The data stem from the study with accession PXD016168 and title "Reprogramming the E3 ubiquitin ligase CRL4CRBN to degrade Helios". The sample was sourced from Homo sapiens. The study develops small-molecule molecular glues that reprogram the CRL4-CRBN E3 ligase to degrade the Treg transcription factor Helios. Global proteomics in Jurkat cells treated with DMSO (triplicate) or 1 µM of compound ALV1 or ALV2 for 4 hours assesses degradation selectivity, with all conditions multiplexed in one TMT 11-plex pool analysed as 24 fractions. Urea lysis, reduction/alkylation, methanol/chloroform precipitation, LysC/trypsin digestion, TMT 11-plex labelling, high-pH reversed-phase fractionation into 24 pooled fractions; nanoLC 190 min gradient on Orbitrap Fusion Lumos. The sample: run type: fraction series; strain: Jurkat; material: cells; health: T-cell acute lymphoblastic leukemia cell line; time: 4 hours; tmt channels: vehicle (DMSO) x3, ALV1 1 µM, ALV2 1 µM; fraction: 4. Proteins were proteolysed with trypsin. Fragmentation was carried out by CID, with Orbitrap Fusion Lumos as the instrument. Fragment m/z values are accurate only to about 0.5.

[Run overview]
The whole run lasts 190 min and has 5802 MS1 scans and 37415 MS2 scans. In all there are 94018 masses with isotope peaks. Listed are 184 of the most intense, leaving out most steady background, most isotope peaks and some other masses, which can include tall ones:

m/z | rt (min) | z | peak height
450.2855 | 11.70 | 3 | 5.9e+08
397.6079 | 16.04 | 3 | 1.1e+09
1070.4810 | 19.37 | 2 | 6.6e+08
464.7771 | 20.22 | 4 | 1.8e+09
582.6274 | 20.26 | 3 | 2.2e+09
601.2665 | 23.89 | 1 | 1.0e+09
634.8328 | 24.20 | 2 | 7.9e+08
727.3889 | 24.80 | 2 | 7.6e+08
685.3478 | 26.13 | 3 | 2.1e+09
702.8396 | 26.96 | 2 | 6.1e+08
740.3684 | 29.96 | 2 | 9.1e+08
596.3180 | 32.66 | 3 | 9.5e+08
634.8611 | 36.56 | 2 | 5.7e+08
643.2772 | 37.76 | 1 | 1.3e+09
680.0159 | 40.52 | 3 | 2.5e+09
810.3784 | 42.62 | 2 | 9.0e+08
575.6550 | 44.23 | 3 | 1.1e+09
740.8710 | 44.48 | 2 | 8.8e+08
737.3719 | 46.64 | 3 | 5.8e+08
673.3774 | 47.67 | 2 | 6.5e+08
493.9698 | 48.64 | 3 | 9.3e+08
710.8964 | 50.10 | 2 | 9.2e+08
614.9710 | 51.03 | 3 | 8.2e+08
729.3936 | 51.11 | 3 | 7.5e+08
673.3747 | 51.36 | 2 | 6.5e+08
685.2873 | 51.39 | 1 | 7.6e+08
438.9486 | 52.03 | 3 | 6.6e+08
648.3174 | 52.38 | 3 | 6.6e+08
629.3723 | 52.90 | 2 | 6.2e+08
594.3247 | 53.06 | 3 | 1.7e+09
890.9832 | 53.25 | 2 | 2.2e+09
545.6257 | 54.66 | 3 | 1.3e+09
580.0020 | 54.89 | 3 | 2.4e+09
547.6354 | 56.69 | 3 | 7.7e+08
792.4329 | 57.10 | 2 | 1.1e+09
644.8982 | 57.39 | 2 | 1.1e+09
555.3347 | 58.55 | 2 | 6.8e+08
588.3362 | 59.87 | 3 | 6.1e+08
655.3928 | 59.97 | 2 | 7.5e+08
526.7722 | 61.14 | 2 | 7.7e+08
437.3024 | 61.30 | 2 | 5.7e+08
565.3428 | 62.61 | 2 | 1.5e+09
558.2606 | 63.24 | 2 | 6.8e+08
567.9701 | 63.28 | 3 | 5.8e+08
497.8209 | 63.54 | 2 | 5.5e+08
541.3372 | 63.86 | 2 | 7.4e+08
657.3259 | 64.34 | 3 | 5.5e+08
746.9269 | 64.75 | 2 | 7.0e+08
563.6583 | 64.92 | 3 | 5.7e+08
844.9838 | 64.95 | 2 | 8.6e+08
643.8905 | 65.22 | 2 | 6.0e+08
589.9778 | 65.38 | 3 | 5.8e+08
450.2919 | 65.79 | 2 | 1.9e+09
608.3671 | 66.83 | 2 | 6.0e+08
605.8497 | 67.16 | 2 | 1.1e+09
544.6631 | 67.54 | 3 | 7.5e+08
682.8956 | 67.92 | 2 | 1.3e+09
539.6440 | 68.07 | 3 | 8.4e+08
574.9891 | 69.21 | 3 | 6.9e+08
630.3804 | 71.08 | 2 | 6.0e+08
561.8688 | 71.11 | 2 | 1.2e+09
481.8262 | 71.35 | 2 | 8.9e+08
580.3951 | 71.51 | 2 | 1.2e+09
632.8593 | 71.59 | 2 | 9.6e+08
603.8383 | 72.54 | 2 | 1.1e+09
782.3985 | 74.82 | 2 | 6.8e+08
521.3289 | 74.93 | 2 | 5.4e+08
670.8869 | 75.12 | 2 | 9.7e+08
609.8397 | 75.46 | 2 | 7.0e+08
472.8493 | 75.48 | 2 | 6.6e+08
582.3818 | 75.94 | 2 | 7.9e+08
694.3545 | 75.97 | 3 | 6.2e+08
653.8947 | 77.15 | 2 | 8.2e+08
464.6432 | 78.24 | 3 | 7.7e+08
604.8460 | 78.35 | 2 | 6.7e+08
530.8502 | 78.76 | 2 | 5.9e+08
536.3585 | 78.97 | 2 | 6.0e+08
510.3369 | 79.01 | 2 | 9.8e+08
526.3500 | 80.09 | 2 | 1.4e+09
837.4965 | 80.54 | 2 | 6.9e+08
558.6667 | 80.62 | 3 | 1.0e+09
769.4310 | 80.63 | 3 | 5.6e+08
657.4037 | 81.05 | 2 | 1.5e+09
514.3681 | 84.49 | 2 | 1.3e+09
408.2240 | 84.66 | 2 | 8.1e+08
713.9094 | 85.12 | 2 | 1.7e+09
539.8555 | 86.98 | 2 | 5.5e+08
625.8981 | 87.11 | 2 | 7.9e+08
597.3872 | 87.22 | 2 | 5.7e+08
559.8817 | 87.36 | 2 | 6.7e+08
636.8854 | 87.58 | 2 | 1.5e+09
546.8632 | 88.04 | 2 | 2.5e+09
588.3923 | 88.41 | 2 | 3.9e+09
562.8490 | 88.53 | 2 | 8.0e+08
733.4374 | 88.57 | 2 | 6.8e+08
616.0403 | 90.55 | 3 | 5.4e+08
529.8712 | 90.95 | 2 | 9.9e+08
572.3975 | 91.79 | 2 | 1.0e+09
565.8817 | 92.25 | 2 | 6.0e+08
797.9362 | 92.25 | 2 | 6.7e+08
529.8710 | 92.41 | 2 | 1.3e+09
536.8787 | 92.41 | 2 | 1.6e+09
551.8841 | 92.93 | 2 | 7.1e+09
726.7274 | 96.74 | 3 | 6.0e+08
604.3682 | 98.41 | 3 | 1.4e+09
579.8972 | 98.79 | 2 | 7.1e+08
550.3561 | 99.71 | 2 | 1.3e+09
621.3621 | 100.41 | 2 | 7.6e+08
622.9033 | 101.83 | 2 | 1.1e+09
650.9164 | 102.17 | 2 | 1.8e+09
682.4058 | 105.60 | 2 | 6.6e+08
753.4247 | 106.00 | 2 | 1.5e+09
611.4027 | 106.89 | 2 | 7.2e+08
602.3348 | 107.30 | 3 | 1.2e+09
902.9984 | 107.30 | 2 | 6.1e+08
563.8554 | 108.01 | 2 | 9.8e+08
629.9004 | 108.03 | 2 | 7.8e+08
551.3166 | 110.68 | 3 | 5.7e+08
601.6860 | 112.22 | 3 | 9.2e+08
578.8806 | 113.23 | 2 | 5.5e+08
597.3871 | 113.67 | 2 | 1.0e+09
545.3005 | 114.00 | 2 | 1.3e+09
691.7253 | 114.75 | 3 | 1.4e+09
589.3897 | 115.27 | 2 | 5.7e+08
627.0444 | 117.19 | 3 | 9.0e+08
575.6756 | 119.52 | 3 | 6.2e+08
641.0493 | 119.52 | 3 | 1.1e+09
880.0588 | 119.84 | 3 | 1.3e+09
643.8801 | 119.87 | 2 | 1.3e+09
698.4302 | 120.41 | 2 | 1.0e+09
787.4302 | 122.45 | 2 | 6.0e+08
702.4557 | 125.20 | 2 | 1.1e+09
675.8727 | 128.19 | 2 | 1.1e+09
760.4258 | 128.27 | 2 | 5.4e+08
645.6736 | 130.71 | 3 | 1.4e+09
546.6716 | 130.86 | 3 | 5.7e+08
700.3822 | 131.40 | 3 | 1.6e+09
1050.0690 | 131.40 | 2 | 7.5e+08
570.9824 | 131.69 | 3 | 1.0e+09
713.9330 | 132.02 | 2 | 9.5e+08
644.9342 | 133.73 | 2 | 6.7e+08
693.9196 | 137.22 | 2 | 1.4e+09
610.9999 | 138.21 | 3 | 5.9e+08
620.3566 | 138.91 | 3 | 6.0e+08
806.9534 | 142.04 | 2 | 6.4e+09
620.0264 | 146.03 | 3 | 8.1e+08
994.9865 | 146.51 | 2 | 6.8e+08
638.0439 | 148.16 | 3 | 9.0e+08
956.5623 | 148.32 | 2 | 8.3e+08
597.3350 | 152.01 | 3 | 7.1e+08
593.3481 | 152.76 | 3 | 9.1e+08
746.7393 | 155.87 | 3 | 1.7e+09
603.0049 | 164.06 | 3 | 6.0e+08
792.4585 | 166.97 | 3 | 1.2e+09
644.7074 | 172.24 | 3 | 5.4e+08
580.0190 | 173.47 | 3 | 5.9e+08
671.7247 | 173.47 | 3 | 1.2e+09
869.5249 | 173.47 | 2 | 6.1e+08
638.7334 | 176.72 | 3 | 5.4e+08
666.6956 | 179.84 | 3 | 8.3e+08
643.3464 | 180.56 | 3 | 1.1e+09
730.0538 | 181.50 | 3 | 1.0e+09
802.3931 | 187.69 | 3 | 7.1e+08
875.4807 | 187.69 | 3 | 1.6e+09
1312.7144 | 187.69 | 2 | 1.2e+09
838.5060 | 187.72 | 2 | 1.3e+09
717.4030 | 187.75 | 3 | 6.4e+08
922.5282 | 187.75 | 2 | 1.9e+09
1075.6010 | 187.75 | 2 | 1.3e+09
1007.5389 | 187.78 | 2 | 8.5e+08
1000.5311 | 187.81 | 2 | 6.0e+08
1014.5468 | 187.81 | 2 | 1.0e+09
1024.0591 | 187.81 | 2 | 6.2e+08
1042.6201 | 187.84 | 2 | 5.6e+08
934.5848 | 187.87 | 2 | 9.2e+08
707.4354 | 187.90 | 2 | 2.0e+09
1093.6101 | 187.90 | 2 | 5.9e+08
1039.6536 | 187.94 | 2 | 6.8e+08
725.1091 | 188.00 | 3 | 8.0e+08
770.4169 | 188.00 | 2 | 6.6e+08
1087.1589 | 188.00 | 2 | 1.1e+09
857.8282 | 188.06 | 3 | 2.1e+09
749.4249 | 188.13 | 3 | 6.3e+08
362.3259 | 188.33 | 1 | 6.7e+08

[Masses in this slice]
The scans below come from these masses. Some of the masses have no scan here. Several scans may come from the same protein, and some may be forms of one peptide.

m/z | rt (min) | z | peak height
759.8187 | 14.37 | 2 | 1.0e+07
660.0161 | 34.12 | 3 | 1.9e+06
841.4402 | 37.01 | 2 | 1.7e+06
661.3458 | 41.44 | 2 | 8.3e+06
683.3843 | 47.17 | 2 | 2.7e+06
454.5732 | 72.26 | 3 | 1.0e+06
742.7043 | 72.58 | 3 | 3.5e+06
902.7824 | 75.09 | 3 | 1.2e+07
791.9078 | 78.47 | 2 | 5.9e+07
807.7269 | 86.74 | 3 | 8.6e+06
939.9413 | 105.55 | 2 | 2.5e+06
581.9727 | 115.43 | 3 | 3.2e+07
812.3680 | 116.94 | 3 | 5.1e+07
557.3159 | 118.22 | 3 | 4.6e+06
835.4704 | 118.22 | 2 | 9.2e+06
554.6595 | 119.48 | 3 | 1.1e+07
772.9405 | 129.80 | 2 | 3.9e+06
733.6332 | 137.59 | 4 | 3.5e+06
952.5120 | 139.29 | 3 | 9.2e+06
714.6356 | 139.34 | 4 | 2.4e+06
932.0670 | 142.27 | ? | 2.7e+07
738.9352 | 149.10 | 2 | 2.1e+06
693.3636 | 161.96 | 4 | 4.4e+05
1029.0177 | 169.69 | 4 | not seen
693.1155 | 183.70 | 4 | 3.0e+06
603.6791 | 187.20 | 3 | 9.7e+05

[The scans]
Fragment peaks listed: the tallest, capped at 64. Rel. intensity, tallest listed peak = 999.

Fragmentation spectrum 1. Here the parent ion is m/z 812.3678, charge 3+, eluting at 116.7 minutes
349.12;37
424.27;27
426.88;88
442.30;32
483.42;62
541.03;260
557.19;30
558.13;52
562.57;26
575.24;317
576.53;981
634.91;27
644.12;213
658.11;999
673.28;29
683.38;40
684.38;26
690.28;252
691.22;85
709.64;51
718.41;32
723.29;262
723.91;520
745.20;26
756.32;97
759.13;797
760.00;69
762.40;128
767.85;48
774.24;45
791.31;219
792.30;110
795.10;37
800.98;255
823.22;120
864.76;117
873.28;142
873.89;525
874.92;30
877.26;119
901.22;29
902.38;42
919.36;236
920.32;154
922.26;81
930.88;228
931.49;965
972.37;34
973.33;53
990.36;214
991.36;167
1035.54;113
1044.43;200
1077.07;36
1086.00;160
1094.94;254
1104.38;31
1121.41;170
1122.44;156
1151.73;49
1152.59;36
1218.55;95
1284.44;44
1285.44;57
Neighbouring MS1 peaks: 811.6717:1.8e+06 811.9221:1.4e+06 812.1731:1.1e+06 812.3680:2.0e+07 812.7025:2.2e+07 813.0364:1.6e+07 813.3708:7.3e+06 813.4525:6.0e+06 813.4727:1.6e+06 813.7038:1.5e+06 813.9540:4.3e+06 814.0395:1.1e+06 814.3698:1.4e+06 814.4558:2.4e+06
Sequence: (+229.16)-GHLDAELDAYMAQTDPETND (confidence 0.99)
Annotation: 349.12: y3 +TND, 575.24: y5 +PE, 690.28: y6 +D, 791.31: y7 +T, 919.36: y8 +Q, 990.36: y9 +A, 1121.41: y10 +M, 1284.44: y11 +Y, 424.27: b2 +(+229.16)-GH, 426.88: b6++, 483.42: b7++ +L, 541.03: b8++ +D, 576.53: b9++ +A, 658.11: b10++ +Y, 759.13: b12++ +MA, 823.22: b13++ +Q, 873.89: b14++ +T, 930.88: b15++ +D, 1044.43: b17++ +PE, 1094.94: b18++ +T, 557.19: y5-H2O, 558.13: y5-NH3, 673.28: y6-NH3, 774.24: y7-NH3, 902.38: y8-NH3, 972.37: y9-H2O, 973.33: y9-NH3, 1104.38: y10-NH3, 723.29: b11++ or b5, 691.22: y6 isotope, 792.30: y7 isotope, 920.32: y8 isotope, 991.36: y9 isotope

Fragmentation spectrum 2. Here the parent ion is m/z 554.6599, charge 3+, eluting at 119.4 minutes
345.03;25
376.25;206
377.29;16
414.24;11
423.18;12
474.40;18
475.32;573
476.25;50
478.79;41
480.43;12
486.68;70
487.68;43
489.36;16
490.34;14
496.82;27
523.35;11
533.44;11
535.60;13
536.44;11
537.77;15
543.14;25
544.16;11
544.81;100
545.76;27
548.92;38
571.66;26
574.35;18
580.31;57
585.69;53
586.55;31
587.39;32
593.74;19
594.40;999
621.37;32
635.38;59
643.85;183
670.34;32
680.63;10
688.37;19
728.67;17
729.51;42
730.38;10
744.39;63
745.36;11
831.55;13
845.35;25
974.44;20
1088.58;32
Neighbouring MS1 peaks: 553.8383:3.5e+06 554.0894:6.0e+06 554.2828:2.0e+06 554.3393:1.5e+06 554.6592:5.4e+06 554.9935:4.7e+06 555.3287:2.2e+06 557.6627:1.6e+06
Sequence: (+229.16)-WQSITENVVK(+229.16) (confidence 0.99)
Annotation: 376.25: y1 +K(+229.16), 475.32: y2 +V, 744.39: b4, 845.35: b5 +T, 1088.58: b7 +EN, 544.81: b7++, 594.40: b8++ +V, 643.85: b9++ +V, 670.34: y4-H2O, 478.79: b6-H2O++, 548.92: prec-H2O+++, 377.29: y1 isotope, 476.25: y2 isotope, 745.36: b4 isotope

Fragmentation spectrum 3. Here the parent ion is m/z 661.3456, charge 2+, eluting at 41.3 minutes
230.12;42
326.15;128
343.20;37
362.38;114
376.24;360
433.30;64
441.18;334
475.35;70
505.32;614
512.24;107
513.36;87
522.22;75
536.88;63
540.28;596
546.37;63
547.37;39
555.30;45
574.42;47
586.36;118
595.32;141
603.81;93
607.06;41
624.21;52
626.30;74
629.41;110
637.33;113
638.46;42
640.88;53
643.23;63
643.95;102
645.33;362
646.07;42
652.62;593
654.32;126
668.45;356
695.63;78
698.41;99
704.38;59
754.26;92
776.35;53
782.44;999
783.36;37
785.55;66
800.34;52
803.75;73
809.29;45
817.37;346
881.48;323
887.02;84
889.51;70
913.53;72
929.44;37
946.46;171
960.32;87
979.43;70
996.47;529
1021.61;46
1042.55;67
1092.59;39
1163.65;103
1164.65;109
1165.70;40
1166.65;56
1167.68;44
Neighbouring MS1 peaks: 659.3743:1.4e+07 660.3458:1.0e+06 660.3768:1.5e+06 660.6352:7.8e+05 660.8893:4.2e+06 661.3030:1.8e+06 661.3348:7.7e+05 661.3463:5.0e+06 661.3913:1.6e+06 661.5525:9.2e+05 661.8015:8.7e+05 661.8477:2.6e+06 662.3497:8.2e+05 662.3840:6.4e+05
Sequence: DPIDVNYEK(+229.16) (confidence 0.99)
Annotation: 376.24: y1 +K(+229.16), 505.32: y2 +E, 668.45: y3 +Y, 782.44: y4 +N, 881.48: y5 +V, 996.47: y6 +D, 555.30: y7++ +I, 603.81: y8++ +P, 326.15: b3 +DPI, 441.18: b4 +D, 540.28: b5 +V, 654.32: b6 +N, 817.37: b7 +Y, 946.46: b8 +E, 979.43: y6-NH3, 1092.59: y7-NH3, 522.22: b5-H2O, 637.33: b6-NH3, 800.34: b7-NH3, 929.44: b8-NH3, 512.24: a5, 626.30: a6, 652.62: prec-H2O++, 638.46: b6-NH3 isotope, 783.36: y4 isotope

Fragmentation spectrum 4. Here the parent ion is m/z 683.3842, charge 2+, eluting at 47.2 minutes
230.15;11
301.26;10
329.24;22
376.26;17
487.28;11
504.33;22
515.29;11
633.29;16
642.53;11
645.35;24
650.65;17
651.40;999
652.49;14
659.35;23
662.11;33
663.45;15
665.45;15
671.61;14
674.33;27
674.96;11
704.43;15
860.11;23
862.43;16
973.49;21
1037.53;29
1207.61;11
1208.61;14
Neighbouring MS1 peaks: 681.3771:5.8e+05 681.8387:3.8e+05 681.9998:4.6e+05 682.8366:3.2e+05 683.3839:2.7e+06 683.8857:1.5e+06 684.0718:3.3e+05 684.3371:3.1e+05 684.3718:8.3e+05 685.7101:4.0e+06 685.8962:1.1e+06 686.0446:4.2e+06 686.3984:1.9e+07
Sequence: (+229.16)-VWM(+15.99)AEQK(+229.16) (confidence 0.90)
Annotation: 376.26: y1 +K(+229.16), 504.33: y2 +Q, 1037.53: y6, 329.24: b1 +(+229.16)-V, 515.29: b2 +W, 862.43: b5 +M(+15.99)AE, 645.35: b3-NH3, 973.49: b6-NH3, 301.26: a1, 674.33: prec-H2O++

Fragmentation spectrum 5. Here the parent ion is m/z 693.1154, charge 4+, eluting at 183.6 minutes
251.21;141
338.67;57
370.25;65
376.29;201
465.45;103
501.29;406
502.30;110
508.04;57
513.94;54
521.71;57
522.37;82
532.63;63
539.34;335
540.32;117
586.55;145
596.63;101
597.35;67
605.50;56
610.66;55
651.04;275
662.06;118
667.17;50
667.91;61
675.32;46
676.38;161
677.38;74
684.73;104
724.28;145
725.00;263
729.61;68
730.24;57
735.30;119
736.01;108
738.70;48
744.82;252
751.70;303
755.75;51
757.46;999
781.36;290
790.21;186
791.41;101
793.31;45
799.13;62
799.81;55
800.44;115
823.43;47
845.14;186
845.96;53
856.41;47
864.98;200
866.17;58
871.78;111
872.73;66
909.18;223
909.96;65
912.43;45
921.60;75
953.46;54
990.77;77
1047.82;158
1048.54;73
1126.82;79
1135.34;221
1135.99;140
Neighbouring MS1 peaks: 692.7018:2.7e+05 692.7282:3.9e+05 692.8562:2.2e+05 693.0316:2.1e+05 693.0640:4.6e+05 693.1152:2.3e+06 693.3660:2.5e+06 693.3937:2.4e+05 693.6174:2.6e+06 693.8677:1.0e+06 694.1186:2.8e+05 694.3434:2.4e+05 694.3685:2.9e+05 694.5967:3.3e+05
Sequence: (+229.16)-RDPPAYIEEFLQQYNHYK(+229.16) (confidence 0.99)
Annotation: 376.29: y1 +K(+229.16), 539.34: y2 +Y, 676.38: y3 +H, 338.67: y3++, 953.46: y5 +YN, 605.50: y7++ +QQ, 662.06: y8++ +L, 735.30: y9++ +F, 799.81: y10++ +E, 1135.34: y16++, 757.46: y16+++, 501.29: b2 +(+229.16)-RD, 251.21: b2++, 465.45: b6++, 586.55: b8++ +IE, 651.04: b9++ +E, 724.28: b10++ +F, 781.36: b11++ +L, 845.14: b12++ +Q, 909.18: b13++ +Q, 1047.82: b15++ +YN, 502.30: b2 isotope, 540.32: y2 isotope

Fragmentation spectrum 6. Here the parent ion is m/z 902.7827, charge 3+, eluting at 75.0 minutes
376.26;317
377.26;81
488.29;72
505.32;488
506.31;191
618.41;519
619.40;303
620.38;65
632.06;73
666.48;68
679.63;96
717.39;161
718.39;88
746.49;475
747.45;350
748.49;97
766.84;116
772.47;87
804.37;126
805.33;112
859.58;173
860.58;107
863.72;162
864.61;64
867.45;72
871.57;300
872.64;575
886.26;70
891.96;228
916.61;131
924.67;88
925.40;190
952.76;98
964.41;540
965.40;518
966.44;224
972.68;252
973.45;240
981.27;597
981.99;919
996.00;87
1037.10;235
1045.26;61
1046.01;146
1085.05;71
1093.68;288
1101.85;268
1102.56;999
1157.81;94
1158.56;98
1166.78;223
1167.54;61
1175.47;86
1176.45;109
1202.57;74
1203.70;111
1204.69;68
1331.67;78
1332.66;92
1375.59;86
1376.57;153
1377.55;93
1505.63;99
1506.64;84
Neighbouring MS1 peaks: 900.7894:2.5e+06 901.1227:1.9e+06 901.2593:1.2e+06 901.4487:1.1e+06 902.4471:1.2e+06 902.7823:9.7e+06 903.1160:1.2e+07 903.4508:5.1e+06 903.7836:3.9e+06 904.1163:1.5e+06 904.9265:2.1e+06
Sequence: (+229.16)-EETQSC(+57.02)PNSLEDNNLQLEK(+229.16) (confidence 0.99)
Annotation: 376.26: y1 +K(+229.16), 505.32: y2 +E, 618.41: y3 +L, 746.49: y4 +Q, 859.58: y5 +L, 1202.57: y8 +DNN, 1331.67: y9 +E, 666.48: y9++, 766.84: y11++ +SL, 488.29: b2 +(+229.16)-EE, 717.39: b4 +TQ, 804.37: b5 +S, 964.41: b6 +C(+57.02), 1175.47: b8 +PN, 632.06: b9++ +S, 1375.59: b10 +L, 867.45: b13++ +EDN, 924.67: b14++ +N, 981.27: b15++ +L, 1045.26: b16++ +Q, 1158.56: b8-NH3, 377.26: y1 isotope, 506.31: y2 isotope, 718.39: b4 isotope, 860.58: y5 isotope

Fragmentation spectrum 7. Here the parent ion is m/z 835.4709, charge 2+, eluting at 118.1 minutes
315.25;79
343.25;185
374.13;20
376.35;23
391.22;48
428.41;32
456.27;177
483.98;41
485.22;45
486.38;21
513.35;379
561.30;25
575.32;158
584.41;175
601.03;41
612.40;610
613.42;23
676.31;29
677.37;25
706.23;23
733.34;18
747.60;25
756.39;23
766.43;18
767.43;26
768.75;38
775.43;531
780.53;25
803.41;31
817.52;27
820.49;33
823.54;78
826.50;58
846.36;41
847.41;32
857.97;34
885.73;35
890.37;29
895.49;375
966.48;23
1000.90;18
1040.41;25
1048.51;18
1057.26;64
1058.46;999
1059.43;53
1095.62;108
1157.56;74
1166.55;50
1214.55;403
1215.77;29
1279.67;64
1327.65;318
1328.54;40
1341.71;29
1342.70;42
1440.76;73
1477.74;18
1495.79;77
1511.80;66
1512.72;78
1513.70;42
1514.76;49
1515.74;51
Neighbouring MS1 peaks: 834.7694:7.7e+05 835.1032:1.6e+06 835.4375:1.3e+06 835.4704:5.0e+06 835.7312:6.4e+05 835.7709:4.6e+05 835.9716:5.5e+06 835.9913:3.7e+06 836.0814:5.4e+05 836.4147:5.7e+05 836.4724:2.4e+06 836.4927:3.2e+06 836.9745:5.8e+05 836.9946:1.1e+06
Sequence: (+229.16)-LIGVPADAEALSER (confidence 0.99)
Annotation: 391.22: y3 +SER, 575.32: y5 +AL, 775.43: y7 +AE, 890.37: y8 +D, 1058.46: y10 +PA, 1157.56: y11 +V, 1214.55: y12 +G, 1327.65: y13 +I, 343.25: b1 +(+229.16)-L, 456.27: b2 +I, 513.35: b3 +G, 612.40: b4 +V, 780.53: b6 +PA, 895.49: b7 +D, 966.48: b8 +A, 1095.62: b9 +E, 1166.55: b10 +A, 1279.67: b11 +L, 1495.79: b13 +SE, 374.13: y3-NH3, 1040.41: y10-H2O, 1477.74: b13-H2O, 315.25: a1, 428.41: a2, 584.41: a4, 826.50: prec-H2O++, 613.42: b4 isotope, 1059.43: y10 isotope, 1328.54: y13 isotope

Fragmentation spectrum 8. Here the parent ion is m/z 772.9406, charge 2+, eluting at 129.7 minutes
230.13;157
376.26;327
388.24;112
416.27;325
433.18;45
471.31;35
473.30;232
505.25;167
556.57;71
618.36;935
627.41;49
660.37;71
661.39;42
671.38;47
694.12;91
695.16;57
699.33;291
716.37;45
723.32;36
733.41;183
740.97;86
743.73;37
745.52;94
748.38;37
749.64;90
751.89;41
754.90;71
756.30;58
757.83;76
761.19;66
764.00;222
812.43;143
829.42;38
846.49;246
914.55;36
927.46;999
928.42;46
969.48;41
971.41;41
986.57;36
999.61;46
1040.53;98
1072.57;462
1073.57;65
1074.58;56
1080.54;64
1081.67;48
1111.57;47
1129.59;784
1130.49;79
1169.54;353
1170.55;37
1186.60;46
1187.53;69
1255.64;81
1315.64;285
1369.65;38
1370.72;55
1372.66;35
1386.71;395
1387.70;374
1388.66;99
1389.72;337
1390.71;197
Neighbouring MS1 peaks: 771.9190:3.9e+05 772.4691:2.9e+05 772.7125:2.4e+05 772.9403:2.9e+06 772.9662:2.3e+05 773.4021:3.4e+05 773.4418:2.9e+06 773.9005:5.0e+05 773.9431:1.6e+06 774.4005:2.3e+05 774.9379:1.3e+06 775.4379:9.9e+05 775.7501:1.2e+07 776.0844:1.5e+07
Sequence: (+229.16)-WGPELDIEK(+229.16) (confidence 0.99)
Annotation: 376.26: y1 +K(+229.16), 505.25: y2 +E, 618.36: y3 +I, 733.41: y4 +D, 846.49: y5 +L, 1072.57: y7 +PE, 1129.59: y8 +G, 416.27: b1 +(+229.16)-W, 473.30: b2 +G, 699.33: b4 +PE, 812.43: b5 +L, 927.46: b6 +D, 1040.53: b7 +I, 1169.54: b8 +E, 716.37: y4-NH3, 829.42: y5-NH3, 1111.57: y8-H2O, 388.24: a1, 671.38: a4, 764.00: prec-H2O++, 928.42: b6 isotope, 1073.57: y7 isotope, 1130.49: y8 isotope, 1170.55: b8 isotope

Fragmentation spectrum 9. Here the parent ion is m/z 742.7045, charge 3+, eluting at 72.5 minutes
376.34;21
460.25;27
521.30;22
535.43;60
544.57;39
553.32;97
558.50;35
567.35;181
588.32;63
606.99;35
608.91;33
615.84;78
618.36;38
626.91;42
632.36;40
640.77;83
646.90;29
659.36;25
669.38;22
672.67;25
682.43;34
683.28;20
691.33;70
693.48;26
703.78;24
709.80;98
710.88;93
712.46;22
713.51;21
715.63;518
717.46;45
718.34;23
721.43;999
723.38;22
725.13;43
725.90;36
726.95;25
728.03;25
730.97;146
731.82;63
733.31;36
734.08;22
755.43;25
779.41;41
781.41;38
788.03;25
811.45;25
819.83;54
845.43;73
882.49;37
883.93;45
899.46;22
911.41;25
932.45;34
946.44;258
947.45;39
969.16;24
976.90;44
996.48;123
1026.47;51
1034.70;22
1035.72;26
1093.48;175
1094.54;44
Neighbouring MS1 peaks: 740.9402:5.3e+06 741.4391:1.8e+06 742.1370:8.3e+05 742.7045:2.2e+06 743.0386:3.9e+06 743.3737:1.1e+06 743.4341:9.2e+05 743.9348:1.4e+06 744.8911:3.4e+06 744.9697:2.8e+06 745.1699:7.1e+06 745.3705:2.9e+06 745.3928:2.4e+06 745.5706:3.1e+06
Sequence: (+229.16)-QM(+15.99)LYTNHFTQEQWVR (confidence 0.99)
Annotation: 460.25: y3 +WVR, 588.32: y4 +Q, 845.43: y6 +QE, 946.44: y7 +T, 1093.48: y8 +F, 615.84: y9++ +H, 723.38: y11++ +TN, 618.36: b3 +(+229.16)-QM(+15.99)L, 781.41: b4 +Y, 882.49: b5 +T, 996.48: b6 +N, 567.35: b7++ +H, 640.77: b8++ +F, 691.33: b9++ +T, 883.93: b12++ +QEQ, 976.90: b13++ +W, 1026.47: b14++ +V, 947.45: y7 isotope, 1094.54: y8 isotope

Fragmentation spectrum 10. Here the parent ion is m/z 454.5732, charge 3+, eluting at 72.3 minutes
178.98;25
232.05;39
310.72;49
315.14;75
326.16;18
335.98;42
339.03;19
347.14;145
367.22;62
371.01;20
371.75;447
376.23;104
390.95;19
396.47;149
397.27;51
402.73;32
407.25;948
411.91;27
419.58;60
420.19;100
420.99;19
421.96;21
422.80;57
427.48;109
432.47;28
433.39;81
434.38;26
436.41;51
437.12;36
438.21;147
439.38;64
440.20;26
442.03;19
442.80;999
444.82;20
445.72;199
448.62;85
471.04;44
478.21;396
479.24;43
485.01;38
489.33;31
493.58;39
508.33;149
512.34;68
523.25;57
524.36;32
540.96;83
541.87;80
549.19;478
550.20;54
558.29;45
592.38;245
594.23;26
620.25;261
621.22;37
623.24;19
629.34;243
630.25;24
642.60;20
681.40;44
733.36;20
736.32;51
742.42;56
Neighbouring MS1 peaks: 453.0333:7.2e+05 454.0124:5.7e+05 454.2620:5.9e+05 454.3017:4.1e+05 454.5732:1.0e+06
Sequence: (+229.16)-TM(+15.99)AAGDPANLR (confidence 0.55)
Annotation: 742.42: y7, 371.75: y7++, 407.25: y8++ +A, 442.80: y9++ +A, 478.21: b2 +(+229.16)-TM(+15.99), 549.19: b3 +A, 620.25: b4 +A, 396.47: b6++ +GD, 448.62: prec-H2O+++, 479.24: b2 isotope, 550.20: b3 isotope, 621.22: b4 isotope

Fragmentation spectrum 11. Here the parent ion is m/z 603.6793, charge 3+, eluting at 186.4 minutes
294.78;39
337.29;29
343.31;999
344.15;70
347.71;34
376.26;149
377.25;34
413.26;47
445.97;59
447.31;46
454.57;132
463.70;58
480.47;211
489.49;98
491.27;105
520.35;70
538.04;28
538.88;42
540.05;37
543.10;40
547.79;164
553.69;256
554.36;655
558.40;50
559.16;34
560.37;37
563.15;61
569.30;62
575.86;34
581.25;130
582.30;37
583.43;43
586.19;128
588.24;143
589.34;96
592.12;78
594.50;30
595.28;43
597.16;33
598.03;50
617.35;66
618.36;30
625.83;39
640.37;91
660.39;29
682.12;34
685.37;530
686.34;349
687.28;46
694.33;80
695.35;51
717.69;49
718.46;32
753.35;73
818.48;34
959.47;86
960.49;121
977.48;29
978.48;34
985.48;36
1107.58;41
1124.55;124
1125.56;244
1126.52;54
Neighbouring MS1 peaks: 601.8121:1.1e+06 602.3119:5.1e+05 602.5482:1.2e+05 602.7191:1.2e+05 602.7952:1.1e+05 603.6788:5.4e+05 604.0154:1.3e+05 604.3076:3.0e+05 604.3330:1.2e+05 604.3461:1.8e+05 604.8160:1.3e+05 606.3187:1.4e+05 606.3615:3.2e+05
Sequence: (+229.16)-FLDTALSFPPDK(+229.16) (confidence 0.99)
Annotation: 376.26: y1 +K(+229.16), 491.27: y2 +D, 588.24: y3 +P, 685.37: y4 +P, 343.31: y4++, 977.48: b7, 489.49: b7++, 1124.55: b8 +F, 959.47: b7-H2O, 480.47: b7-H2O++, 553.69: b8-H2O++

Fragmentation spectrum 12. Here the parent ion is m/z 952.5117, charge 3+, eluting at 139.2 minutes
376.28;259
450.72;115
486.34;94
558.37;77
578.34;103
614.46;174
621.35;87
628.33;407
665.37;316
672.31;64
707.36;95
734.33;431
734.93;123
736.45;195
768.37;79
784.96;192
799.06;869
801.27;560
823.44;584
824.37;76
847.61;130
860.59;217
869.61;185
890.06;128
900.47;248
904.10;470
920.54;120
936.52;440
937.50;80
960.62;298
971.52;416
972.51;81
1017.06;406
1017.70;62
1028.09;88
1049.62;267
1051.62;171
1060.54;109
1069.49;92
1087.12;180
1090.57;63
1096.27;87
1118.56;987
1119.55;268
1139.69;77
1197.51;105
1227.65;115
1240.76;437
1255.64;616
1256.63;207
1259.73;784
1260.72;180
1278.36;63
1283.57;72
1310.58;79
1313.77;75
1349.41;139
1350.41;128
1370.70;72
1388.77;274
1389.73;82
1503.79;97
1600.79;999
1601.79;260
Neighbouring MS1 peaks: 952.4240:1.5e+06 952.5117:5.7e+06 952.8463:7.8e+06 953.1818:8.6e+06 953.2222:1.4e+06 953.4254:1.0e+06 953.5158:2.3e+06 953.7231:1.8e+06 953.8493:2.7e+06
Sequence: (+229.16)-AGSINEVAFHPDEPIIISASSDK(+229.16) (confidence 0.99)
Annotation: 376.28: y1 +K(+229.16), 578.34: y3 +SD, 665.37: y4 +S, 736.45: y5 +A, 823.44: y6 +S, 936.52: y7 +I, 1049.62: y8 +I, 1259.73: y10 +PI, 1388.77: y11 +E, 1503.79: y12 +D, 1600.79: y13 +P, 869.61: y14++ +H, 1028.09: y17++ +VAF, 1278.36: y22++, 558.37: b4, 672.31: b5 +N, 900.47: b7 +EV, 450.72: b7++, 971.52: b8 +A, 486.34: b8++, 1118.56: b9 +F, 1255.64: b10 +H, 628.33: b10++, 734.33: b12++ +PD, 799.06: b13++ +E, 847.61: b14++ +P, 904.10: b15++ +I, 960.62: b16++ +I, 1017.06: b17++ +I, 1060.54: b18++ +S, 1096.27: b19++ +A, 1139.69: b20++ +S, 1240.76: b22++ +SD, 1370.70: y11-H2O, 860.59: y14-H2O++, 1051.62: b18-H2O++, 1087.12: b19-H2O++, 1090.57: a9, 1227.65: a10, 801.27: y13++ or b6, 824.37: y6 isotope, 937.50: y7 isotope, 972.51: b8 isotope, 1119.55: b9 isotope, 1256.63: b10 isotope, 1260.72: y10 isotope, 1389.73: y11 isotope, 1601.79: y13 isotope

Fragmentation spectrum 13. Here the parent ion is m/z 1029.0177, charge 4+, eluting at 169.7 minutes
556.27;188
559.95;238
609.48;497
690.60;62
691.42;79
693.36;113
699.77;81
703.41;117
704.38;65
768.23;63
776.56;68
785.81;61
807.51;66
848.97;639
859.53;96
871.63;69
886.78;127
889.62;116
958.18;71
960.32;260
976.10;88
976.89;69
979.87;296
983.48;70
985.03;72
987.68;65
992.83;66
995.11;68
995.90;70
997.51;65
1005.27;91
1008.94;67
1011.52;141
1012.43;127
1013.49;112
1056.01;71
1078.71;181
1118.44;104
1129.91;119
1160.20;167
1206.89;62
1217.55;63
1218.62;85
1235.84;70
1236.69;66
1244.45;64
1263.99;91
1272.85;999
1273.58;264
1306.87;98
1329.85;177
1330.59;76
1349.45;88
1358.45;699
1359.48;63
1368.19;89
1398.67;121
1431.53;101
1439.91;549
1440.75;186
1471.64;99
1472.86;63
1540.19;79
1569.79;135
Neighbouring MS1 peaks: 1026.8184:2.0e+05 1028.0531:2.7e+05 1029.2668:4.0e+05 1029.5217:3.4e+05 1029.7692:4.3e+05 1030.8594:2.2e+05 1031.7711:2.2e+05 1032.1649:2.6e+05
Sequence: (+229.16)-NLVFSSSATVYGNPQYLPLDEAHPTGGC(+57.02)TNPYGK(+229.16) (confidence 0.90)
Annotation: 693.36: y4, 807.51: y5 +N, 1078.71: y18++, 1160.20: y19++ +Y, 1272.85: y21++ +PQ, 848.97: y21+++, 1329.85: y22++ +N, 886.78: y22+++, 1358.45: y23++ +G, 1439.91: y24++ +Y, 960.32: y24+++, 1540.19: y26++ +TV, 556.27: b3 +(+229.16)-NLV, 703.41: b4 +F, 1398.67: b11, 1569.79: b13 +GN, 1217.55: b10-H2O, 1218.62: b10-NH3, 859.53: y14++ or b6-H2O, 704.38: b4 isotope

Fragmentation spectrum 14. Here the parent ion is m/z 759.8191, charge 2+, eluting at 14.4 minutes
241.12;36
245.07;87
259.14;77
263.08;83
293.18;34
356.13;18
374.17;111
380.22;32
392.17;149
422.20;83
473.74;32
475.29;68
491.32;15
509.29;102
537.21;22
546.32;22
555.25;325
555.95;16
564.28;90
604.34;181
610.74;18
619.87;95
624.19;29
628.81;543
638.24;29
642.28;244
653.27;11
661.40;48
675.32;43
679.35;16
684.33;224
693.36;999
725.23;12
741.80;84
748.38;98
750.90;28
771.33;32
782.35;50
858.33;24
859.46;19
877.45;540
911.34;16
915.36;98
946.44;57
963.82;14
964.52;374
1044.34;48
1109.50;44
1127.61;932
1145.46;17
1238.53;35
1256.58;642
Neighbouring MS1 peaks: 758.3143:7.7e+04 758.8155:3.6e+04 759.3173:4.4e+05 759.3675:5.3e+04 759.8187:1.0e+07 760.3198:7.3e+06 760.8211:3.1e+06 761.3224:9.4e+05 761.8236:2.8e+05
Sequence: (+229.16)-GSTEGSESYEED (confidence 0.99)
Annotation: 263.08: y2 +ED, 392.17: y3 +E, 555.25: y4 +Y, 642.28: y5 +S, 771.33: y6 +E, 858.33: y7 +S, 915.36: y8 +G, 1044.34: y9 +E, 1145.46: y10 +T, 475.29: b3 +(+229.16)-GST, 604.34: b4 +E, 661.40: b5 +G, 748.38: b6 +S, 877.45: b7 +E, 964.52: b8 +S, 1127.61: b9 +Y, 1256.58: b10 +E, 245.07: y2-H2O, 537.21: y4-H2O, 624.19: y5-H2O, 946.44: b8-H2O, 1109.50: b9-H2O, 1238.53: b10-H2O, 259.14: a1, 374.17: b2 or y3-H2O, 750.90: prec-H2O++

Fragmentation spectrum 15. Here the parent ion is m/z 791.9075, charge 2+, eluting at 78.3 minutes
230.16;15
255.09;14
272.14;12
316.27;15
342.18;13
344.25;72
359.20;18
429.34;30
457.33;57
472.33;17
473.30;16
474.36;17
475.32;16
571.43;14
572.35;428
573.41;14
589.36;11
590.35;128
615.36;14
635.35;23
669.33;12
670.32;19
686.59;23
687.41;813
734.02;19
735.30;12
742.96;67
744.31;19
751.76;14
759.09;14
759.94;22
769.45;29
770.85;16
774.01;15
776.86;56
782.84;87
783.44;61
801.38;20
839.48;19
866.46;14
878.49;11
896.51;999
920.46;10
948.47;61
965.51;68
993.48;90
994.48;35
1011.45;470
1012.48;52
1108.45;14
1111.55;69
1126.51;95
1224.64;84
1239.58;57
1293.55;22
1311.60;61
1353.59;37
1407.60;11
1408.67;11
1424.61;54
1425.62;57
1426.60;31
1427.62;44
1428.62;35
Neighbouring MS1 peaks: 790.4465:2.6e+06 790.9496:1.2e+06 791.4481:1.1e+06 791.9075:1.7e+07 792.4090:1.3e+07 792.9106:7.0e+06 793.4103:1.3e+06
Sequence: (+229.16)-NLDN(+0.98)GGFYISPR (confidence 0.99)
Annotation: 359.20: y3 +SPR, 472.33: y4 +I, 635.35: y5 +Y, 896.51: y8 +GGF, 1011.45: y9 +N(+0.98), 1126.51: y10 +D, 1239.58: y11 +L, 344.25: b1 +(+229.16)-N, 457.33: b2 +L, 572.35: b3 +D, 687.41: b4 +N(+0.98), 801.38: b6 +GG, 948.47: b7 +F, 1111.55: b8 +Y, 1224.64: b9 +I, 1311.60: b10 +S, 1408.67: b11 +P, 993.48: y9-H2O, 1293.55: b10-H2O, 429.34: a2, 782.84: prec-H2O++, 573.41: b3 isotope, 1012.48: y9 isotope

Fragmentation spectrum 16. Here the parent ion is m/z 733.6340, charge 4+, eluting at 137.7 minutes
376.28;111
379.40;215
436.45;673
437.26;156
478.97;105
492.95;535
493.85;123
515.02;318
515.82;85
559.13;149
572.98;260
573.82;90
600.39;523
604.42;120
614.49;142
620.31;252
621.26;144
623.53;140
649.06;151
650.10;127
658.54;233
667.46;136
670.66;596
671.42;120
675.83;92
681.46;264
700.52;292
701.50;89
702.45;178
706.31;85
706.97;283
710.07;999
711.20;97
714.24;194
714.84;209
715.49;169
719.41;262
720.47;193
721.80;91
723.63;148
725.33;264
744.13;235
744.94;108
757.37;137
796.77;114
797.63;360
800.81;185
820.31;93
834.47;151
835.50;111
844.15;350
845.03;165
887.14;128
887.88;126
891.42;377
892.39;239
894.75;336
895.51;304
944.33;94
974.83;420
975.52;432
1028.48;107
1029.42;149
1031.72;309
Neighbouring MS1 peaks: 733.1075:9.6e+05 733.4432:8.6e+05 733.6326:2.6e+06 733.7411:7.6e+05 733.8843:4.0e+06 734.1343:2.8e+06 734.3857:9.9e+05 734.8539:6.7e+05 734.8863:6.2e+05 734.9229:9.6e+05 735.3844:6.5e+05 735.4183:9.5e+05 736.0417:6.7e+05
Sequence: (+229.16)-NLYHNLC(+57.02)TSLFPTIHGN(+0.98)DEVK(+229.16) (confidence 0.98)
Annotation: 376.28: y1 +K(+229.16), 604.42: y3 +EV, 719.41: y4 +D, 834.47: y5 +N(+0.98), 891.42: y6 +G, 1028.48: y7 +H, 515.02: y7++, 670.66: y10++ +PTI, 744.13: y11++ +F, 844.15: y13++ +SL, 894.75: y14++ +T, 974.83: y15++ +C(+57.02), 620.31: b3 +(+229.16)-NLY, 757.37: b4 +H, 379.40: b4++, 436.45: b5++ +N, 492.95: b6++ +L, 572.98: b7++ +C(+57.02), 623.53: b8++ +T, 723.63: b10++ +SL, 892.39: y6 isotope

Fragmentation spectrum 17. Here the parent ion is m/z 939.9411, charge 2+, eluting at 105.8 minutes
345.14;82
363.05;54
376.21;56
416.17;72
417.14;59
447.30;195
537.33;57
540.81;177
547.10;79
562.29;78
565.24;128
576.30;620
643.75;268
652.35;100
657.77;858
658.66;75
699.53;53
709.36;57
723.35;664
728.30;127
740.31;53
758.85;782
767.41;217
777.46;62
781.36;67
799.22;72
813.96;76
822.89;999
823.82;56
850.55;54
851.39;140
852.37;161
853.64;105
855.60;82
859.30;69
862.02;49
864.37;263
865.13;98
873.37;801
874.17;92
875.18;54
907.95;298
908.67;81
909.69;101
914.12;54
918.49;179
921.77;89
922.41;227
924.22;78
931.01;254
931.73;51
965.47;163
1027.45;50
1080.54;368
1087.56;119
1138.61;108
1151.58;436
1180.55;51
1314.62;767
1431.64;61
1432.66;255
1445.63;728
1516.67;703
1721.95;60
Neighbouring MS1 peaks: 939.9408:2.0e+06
Against scan 1, this peptide measures about 556.21 Da lighter. The peaks in common include scan 1's b8++, b9++, b10++, b12++ and b13++. Shifted by that mass: that scan's y8 to 363.05 (y3 here), y10 to 565.24 (y5 here), y11 to 728.30 (y6 here).
Sequence: (+229.16)-GHLDAELDAYMAQTD (confidence 0.99)
Annotation: 363.05: y3 +QTD, 565.24: y5 +MA, 728.30: y6 +Y, 799.22: y7 +A, 1027.45: y9 +LD, 537.33: b3 +(+229.16)-GHL, 652.35: b4 +D, 723.35: b5 +A, 852.37: b6 +E, 965.47: b7 +L, 1080.54: b8 +D, 540.81: b8++, 1151.58: b9 +A, 576.30: b9++, 1314.62: b10 +Y, 657.77: b10++, 1445.63: b11 +M, 1516.67: b12 +A, 758.85: b12++, 822.89: b13++ +Q, 873.37: b14++ +T, 345.14: y3-H2O, 416.17: y4-H2O, 547.10: y5-H2O, 781.36: y7-H2O, 931.01: prec-H2O++

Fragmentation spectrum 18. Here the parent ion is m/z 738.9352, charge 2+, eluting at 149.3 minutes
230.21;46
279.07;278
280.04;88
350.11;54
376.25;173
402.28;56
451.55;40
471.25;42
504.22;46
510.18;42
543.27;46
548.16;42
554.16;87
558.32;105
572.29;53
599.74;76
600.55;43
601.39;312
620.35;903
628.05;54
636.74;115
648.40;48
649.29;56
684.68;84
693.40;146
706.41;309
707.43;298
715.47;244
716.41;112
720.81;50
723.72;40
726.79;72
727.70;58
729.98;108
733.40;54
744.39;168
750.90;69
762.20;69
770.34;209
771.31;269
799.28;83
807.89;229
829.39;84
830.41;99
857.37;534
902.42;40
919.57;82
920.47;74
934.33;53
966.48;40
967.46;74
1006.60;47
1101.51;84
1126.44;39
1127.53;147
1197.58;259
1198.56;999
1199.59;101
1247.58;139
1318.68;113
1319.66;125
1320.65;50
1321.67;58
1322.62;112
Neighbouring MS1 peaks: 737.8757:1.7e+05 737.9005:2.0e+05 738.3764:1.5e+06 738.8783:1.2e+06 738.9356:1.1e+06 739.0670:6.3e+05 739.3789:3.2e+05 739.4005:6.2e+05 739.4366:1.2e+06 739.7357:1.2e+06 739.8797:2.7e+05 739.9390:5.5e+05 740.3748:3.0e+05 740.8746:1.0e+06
Sequence: (+229.16)-PGSSWIPFK(+229.16) (confidence 0.99)
Annotation: 376.25: y1 +K(+229.16), 620.35: y3 +PF, 733.40: y4 +I, 919.57: y5 +W, 1006.60: y6 +S, 471.25: b3 +(+229.16)-PGS, 558.32: b4 +S, 744.39: b5 +W, 857.37: b6 +I, 1101.51: b8 +PF, 715.47: y4-H2O, 902.42: y5-NH3, 729.98: prec-H2O++, 716.41: y4-H2O isotope

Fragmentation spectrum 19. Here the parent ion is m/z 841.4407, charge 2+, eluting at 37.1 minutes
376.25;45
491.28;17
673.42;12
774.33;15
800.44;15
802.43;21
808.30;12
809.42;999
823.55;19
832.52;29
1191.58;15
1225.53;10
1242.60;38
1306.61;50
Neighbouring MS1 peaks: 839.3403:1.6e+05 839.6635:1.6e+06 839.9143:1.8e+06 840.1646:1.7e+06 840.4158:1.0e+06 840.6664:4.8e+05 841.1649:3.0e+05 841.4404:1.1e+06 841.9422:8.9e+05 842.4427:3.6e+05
Sequence: (+229.16)-VQSEEM(+15.99)LEDK(+229.16) (confidence 0.90)
Annotation: 376.25: y1 +K(+229.16), 491.28: y2 +D, 673.42: b4, 802.43: b5 +E, 1191.58: b8 +M(+15.99)LE, 1306.61: b9 +D, 832.52: prec-H2O++

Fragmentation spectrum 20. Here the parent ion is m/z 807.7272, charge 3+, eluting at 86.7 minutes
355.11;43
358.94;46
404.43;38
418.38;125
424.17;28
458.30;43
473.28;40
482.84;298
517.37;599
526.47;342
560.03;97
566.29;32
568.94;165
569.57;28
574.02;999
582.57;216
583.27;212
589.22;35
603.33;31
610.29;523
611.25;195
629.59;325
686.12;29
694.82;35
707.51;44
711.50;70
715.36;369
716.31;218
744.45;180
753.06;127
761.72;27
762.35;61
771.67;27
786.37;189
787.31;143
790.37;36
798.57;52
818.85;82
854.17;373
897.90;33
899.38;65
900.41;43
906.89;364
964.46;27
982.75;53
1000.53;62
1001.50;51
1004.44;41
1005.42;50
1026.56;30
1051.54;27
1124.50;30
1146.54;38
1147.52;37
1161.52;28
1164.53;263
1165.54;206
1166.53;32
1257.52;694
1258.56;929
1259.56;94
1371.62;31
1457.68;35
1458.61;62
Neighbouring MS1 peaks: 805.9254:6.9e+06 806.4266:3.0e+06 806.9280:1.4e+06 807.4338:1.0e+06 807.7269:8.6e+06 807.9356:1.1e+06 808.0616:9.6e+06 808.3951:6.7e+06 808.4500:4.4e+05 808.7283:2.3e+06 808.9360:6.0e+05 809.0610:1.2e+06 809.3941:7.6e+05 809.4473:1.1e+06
Sequence: (+229.16)-EGGHPQESLPC(+57.02)TLAPC(+57.02)PWR (confidence 0.99)
Annotation: 458.30: y3 +PWR, 715.36: y5 +PC(+57.02), 786.37: y6 +A, 899.38: y7 +L, 1000.53: y8 +T, 1257.52: y10 +PC(+57.02), 629.59: y10++, 1457.68: y12 +SL, 906.89: y15++ +PQE, 473.28: b3 +(+229.16)-EGG, 610.29: b4 +H, 418.38: b6++ +PQ, 964.46: b7 +E, 482.84: b7++, 1051.54: b8 +S, 526.47: b8++, 1164.53: b9 +L, 582.57: b9++, 711.50: b11++ +PC(+57.02), 818.85: b13++ +TL, 854.17: b14++ +A, 1146.54: b9-H2O, 574.02: b9-H2O++, 753.06: b12-H2O++, 611.25: b4 isotope, 716.31: y5 isotope, 900.41: y7 isotope, 1165.54: b9 isotope

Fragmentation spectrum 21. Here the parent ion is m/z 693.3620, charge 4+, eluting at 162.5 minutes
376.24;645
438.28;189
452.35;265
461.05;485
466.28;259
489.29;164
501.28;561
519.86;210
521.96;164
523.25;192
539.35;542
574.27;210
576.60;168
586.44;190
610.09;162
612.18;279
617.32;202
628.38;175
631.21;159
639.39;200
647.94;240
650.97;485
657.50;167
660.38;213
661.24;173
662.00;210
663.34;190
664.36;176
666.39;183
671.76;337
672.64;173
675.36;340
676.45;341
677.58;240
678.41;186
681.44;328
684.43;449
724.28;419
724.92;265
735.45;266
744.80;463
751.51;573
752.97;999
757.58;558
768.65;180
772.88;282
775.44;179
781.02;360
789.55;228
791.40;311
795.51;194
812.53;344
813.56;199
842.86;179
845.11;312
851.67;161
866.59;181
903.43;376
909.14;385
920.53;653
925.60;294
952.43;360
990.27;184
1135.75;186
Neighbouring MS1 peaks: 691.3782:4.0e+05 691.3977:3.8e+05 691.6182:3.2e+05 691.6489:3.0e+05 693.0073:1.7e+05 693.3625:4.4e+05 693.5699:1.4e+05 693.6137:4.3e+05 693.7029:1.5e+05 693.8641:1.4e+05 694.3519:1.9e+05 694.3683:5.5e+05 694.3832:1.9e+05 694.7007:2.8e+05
Relative to scan 5, this peptide measures about 0.99 Da heavier. Shared peaks include that scan's b11++, b12++, b13++, y1, y2, y3, y16++ and y16+++.
Sequence: (+229.16)-RDPPAYIEEFLQQYN(+0.98)HYK(+229.16) (confidence 0.95)
Annotation: 376.24: y1 +K(+229.16), 539.35: y2 +Y, 676.45: y3 +H, 791.40: y4 +N(+0.98), 1135.75: y16++, 757.58: y16+++, 501.28: b2 +(+229.16)-RD, 521.96: b7++, 586.44: b8++ +E, 650.97: b9++ +E, 724.28: b10++ +F, 781.02: b11++ +L, 845.11: b12++ +Q, 909.14: b13++ +Q, 744.80: b16+++ +YN(+0.98)H

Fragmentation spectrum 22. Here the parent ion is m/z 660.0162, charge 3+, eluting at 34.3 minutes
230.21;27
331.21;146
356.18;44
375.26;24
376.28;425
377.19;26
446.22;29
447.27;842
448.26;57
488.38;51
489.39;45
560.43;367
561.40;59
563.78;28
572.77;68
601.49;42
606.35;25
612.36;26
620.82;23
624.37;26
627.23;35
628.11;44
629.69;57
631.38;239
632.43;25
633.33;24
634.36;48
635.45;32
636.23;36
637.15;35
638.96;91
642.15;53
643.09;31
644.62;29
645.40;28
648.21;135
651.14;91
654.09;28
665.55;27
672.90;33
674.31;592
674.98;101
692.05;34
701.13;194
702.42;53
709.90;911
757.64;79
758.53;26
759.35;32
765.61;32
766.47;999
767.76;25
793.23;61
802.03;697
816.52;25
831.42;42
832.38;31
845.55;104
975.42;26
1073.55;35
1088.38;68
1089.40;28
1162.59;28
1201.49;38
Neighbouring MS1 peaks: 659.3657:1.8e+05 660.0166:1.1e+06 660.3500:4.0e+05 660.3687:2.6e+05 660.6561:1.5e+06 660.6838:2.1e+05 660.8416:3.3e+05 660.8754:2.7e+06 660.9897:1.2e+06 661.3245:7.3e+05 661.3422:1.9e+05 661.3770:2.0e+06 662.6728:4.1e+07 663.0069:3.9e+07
Sequence: (+229.16)-TPPSSC(+57.02)DSTNAAIAK(+229.16) (confidence 0.99)
Annotation: 376.28: y1 +K(+229.16), 447.27: y2 +A, 631.38: y4 +AI, 702.42: y5 +A, 816.52: y6 +N, 331.21: b1 +(+229.16)-T, 612.36: b4 +PPS, 1162.59: b9, 638.96: b10++ +N, 674.31: b11++ +A, 709.90: b12++ +A, 766.47: b13++ +I, 802.03: b14++ +A, 701.13: b12-H2O++, 831.42: a6, 560.43: y3 or y9++, 377.19: y1 isotope, 448.26: y2 isotope, 632.43: y4 isotope

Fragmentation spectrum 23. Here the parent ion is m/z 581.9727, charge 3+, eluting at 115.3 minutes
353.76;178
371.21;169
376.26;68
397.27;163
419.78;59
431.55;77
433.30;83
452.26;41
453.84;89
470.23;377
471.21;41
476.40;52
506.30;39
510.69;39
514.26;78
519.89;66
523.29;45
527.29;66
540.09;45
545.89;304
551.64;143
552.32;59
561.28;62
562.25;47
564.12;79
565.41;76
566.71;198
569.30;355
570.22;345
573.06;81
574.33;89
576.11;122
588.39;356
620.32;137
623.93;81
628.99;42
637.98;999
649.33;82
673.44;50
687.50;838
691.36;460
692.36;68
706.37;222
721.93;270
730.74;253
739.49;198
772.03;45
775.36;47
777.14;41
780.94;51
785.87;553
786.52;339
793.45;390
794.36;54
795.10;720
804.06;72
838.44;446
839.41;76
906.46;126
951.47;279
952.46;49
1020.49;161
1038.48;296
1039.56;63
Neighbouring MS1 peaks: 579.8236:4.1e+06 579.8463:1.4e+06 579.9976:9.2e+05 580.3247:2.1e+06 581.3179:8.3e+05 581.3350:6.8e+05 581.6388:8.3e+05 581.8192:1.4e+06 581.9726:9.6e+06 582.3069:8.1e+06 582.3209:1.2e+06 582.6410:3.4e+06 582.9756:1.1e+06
Sequence: (+229.16)-FENAFLSHVVSQH (confidence 0.99)
Annotation: 371.21: y3 +SQH, 470.23: y4 +V, 569.30: y5 +V, 706.37: y6 +H, 353.76: y6++, 793.45: y7 +S, 397.27: y7++, 906.46: y8 +L, 453.84: y8++, 527.29: y9++ +F, 506.30: b2 +(+229.16)-FE, 620.32: b3 +N, 691.36: b4 +A, 838.44: b5 +F, 951.47: b6 +L, 476.40: b6++, 1038.48: b7 +S, 519.89: b7++, 588.39: b8++ +H, 637.98: b9++ +V, 687.50: b10++ +V, 730.74: b11++ +S, 795.10: b12++ +Q, 452.26: y4-H2O, 552.32: y5-NH3, 775.36: y7-H2O, 673.44: b4-H2O, 1020.49: b7-H2O, 721.93: b11-H2O++, 785.87: b12-H2O++, 576.11: prec-H2O+++, 471.21: y4 isotope, 692.36: b4 isotope, 794.36: y7 isotope, 839.41: b5 isotope, 952.46: b6 isotope, 1039.56: b7 isotope

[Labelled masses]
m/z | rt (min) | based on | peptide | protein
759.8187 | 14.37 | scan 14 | (+229.16)-GSTEGSESYEED | MCM6
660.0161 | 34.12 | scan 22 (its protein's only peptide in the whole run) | (+229.16)-TPPSSC(+57.02)DSTNAAIAK(+229.16) | KMT5A (or a close relative) (rests on one peptide)
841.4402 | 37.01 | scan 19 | (+229.16)-VQSEEM(+15.99)LEDK(+229.16) | DHX37
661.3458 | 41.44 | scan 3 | DPIDVNYEK(+229.16) | PARP1
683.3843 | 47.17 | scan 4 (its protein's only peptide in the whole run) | (+229.16)-VWM(+15.99)AEQK(+229.16) | CIR1 (rests on one peptide)
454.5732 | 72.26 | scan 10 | (+229.16)-TM(+15.99)AAGDPANLR (uncertain) | DOP1B, if the peptide is right
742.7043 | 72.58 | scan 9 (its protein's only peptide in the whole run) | (+229.16)-QM(+15.99)LYTNHFTQEQWVR | ARHGAP27 (rests on one peptide)
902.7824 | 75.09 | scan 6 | (+229.16)-EETQSC(+57.02)PNSLEDNNLQLEK(+229.16) | SPDL1
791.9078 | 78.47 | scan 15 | (+229.16)-NLDN(+0.98)GGFYISPR | LCK
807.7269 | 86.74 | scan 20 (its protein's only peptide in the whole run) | (+229.16)-EGGHPQESLPC(+57.02)TLAPC(+57.02)PWR | PSD4 (rests on one peptide)
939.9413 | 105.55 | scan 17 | (+229.16)-GHLDAELDAYMAQTD | CHTOP
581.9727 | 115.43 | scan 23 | (+229.16)-FENAFLSHVVSQH | ATP5F1A
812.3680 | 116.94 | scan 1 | (+229.16)-GHLDAELDAYMAQTDPETND | CHTOP
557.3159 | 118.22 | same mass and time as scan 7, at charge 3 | (+229.16)-LIGVPADAEALSER | SPDL1
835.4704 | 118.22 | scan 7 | (+229.16)-LIGVPADAEALSER | SPDL1
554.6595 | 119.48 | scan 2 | (+229.16)-WQSITENVVK(+229.16) | SMG1
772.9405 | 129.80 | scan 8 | (+229.16)-WGPELDIEK(+229.16) | SMG1
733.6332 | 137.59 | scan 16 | (+229.16)-NLYHNLC(+57.02)TSLFPTIHGN(+0.98)DEVK(+229.16) | MCM6
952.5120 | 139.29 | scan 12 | (+229.16)-AGSINEVAFHPDEPIIISASSDK(+229.16) | SNRNP40
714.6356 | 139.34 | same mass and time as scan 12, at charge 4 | (+229.16)-AGSINEVAFHPDEPIIISASSDK(+229.16) | SNRNP40
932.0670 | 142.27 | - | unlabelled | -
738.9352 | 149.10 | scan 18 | (+229.16)-PGSSWIPFK(+229.16) | SMG1
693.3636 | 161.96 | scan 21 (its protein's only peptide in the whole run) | (+229.16)-RDPPAYIEEFLQQYN(+0.98)HYK(+229.16) | SDAD1 (rests on one peptide)
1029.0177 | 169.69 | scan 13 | (+229.16)-NLVFSSSATVYGNPQYLPLDEAHPTGGC(+57.02)TNPYGK(+229.16) | GALE
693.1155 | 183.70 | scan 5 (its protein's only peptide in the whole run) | (+229.16)-RDPPAYIEEFLQQYNHYK(+229.16) | SDAD1 (rests on one peptide)
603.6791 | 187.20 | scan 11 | (+229.16)-FLDTALSFPPDK(+229.16) | DOP1B

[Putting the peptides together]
- Scans 1 and 17: 2 peptides of Chromatin target of PRMT1 protein (CHTOP, Q9Y3Y2). These scans cover residues 229-248 of its 248 residues.
- Scans 2, 8 and 18: 3 peptides of Serine/threonine-protein kinase SMG1 (SMG1, Q96Q15). These scans cover residues 1313-1322, 1479-1487 and 2064-2072 of its 3661 residues.
- Scans 6 and 7: 2 peptides of Protein Spindly (SPDL1, Q96EA4). These scans cover residues 485-503 and 535-548 of its 605 residues.
- Scans 14 and 16: 2 peptides of DNA replication licensing factor MCM6 (MCM6, Q14566). These scans cover residues 345-365 and 797-808 of its 821 residues.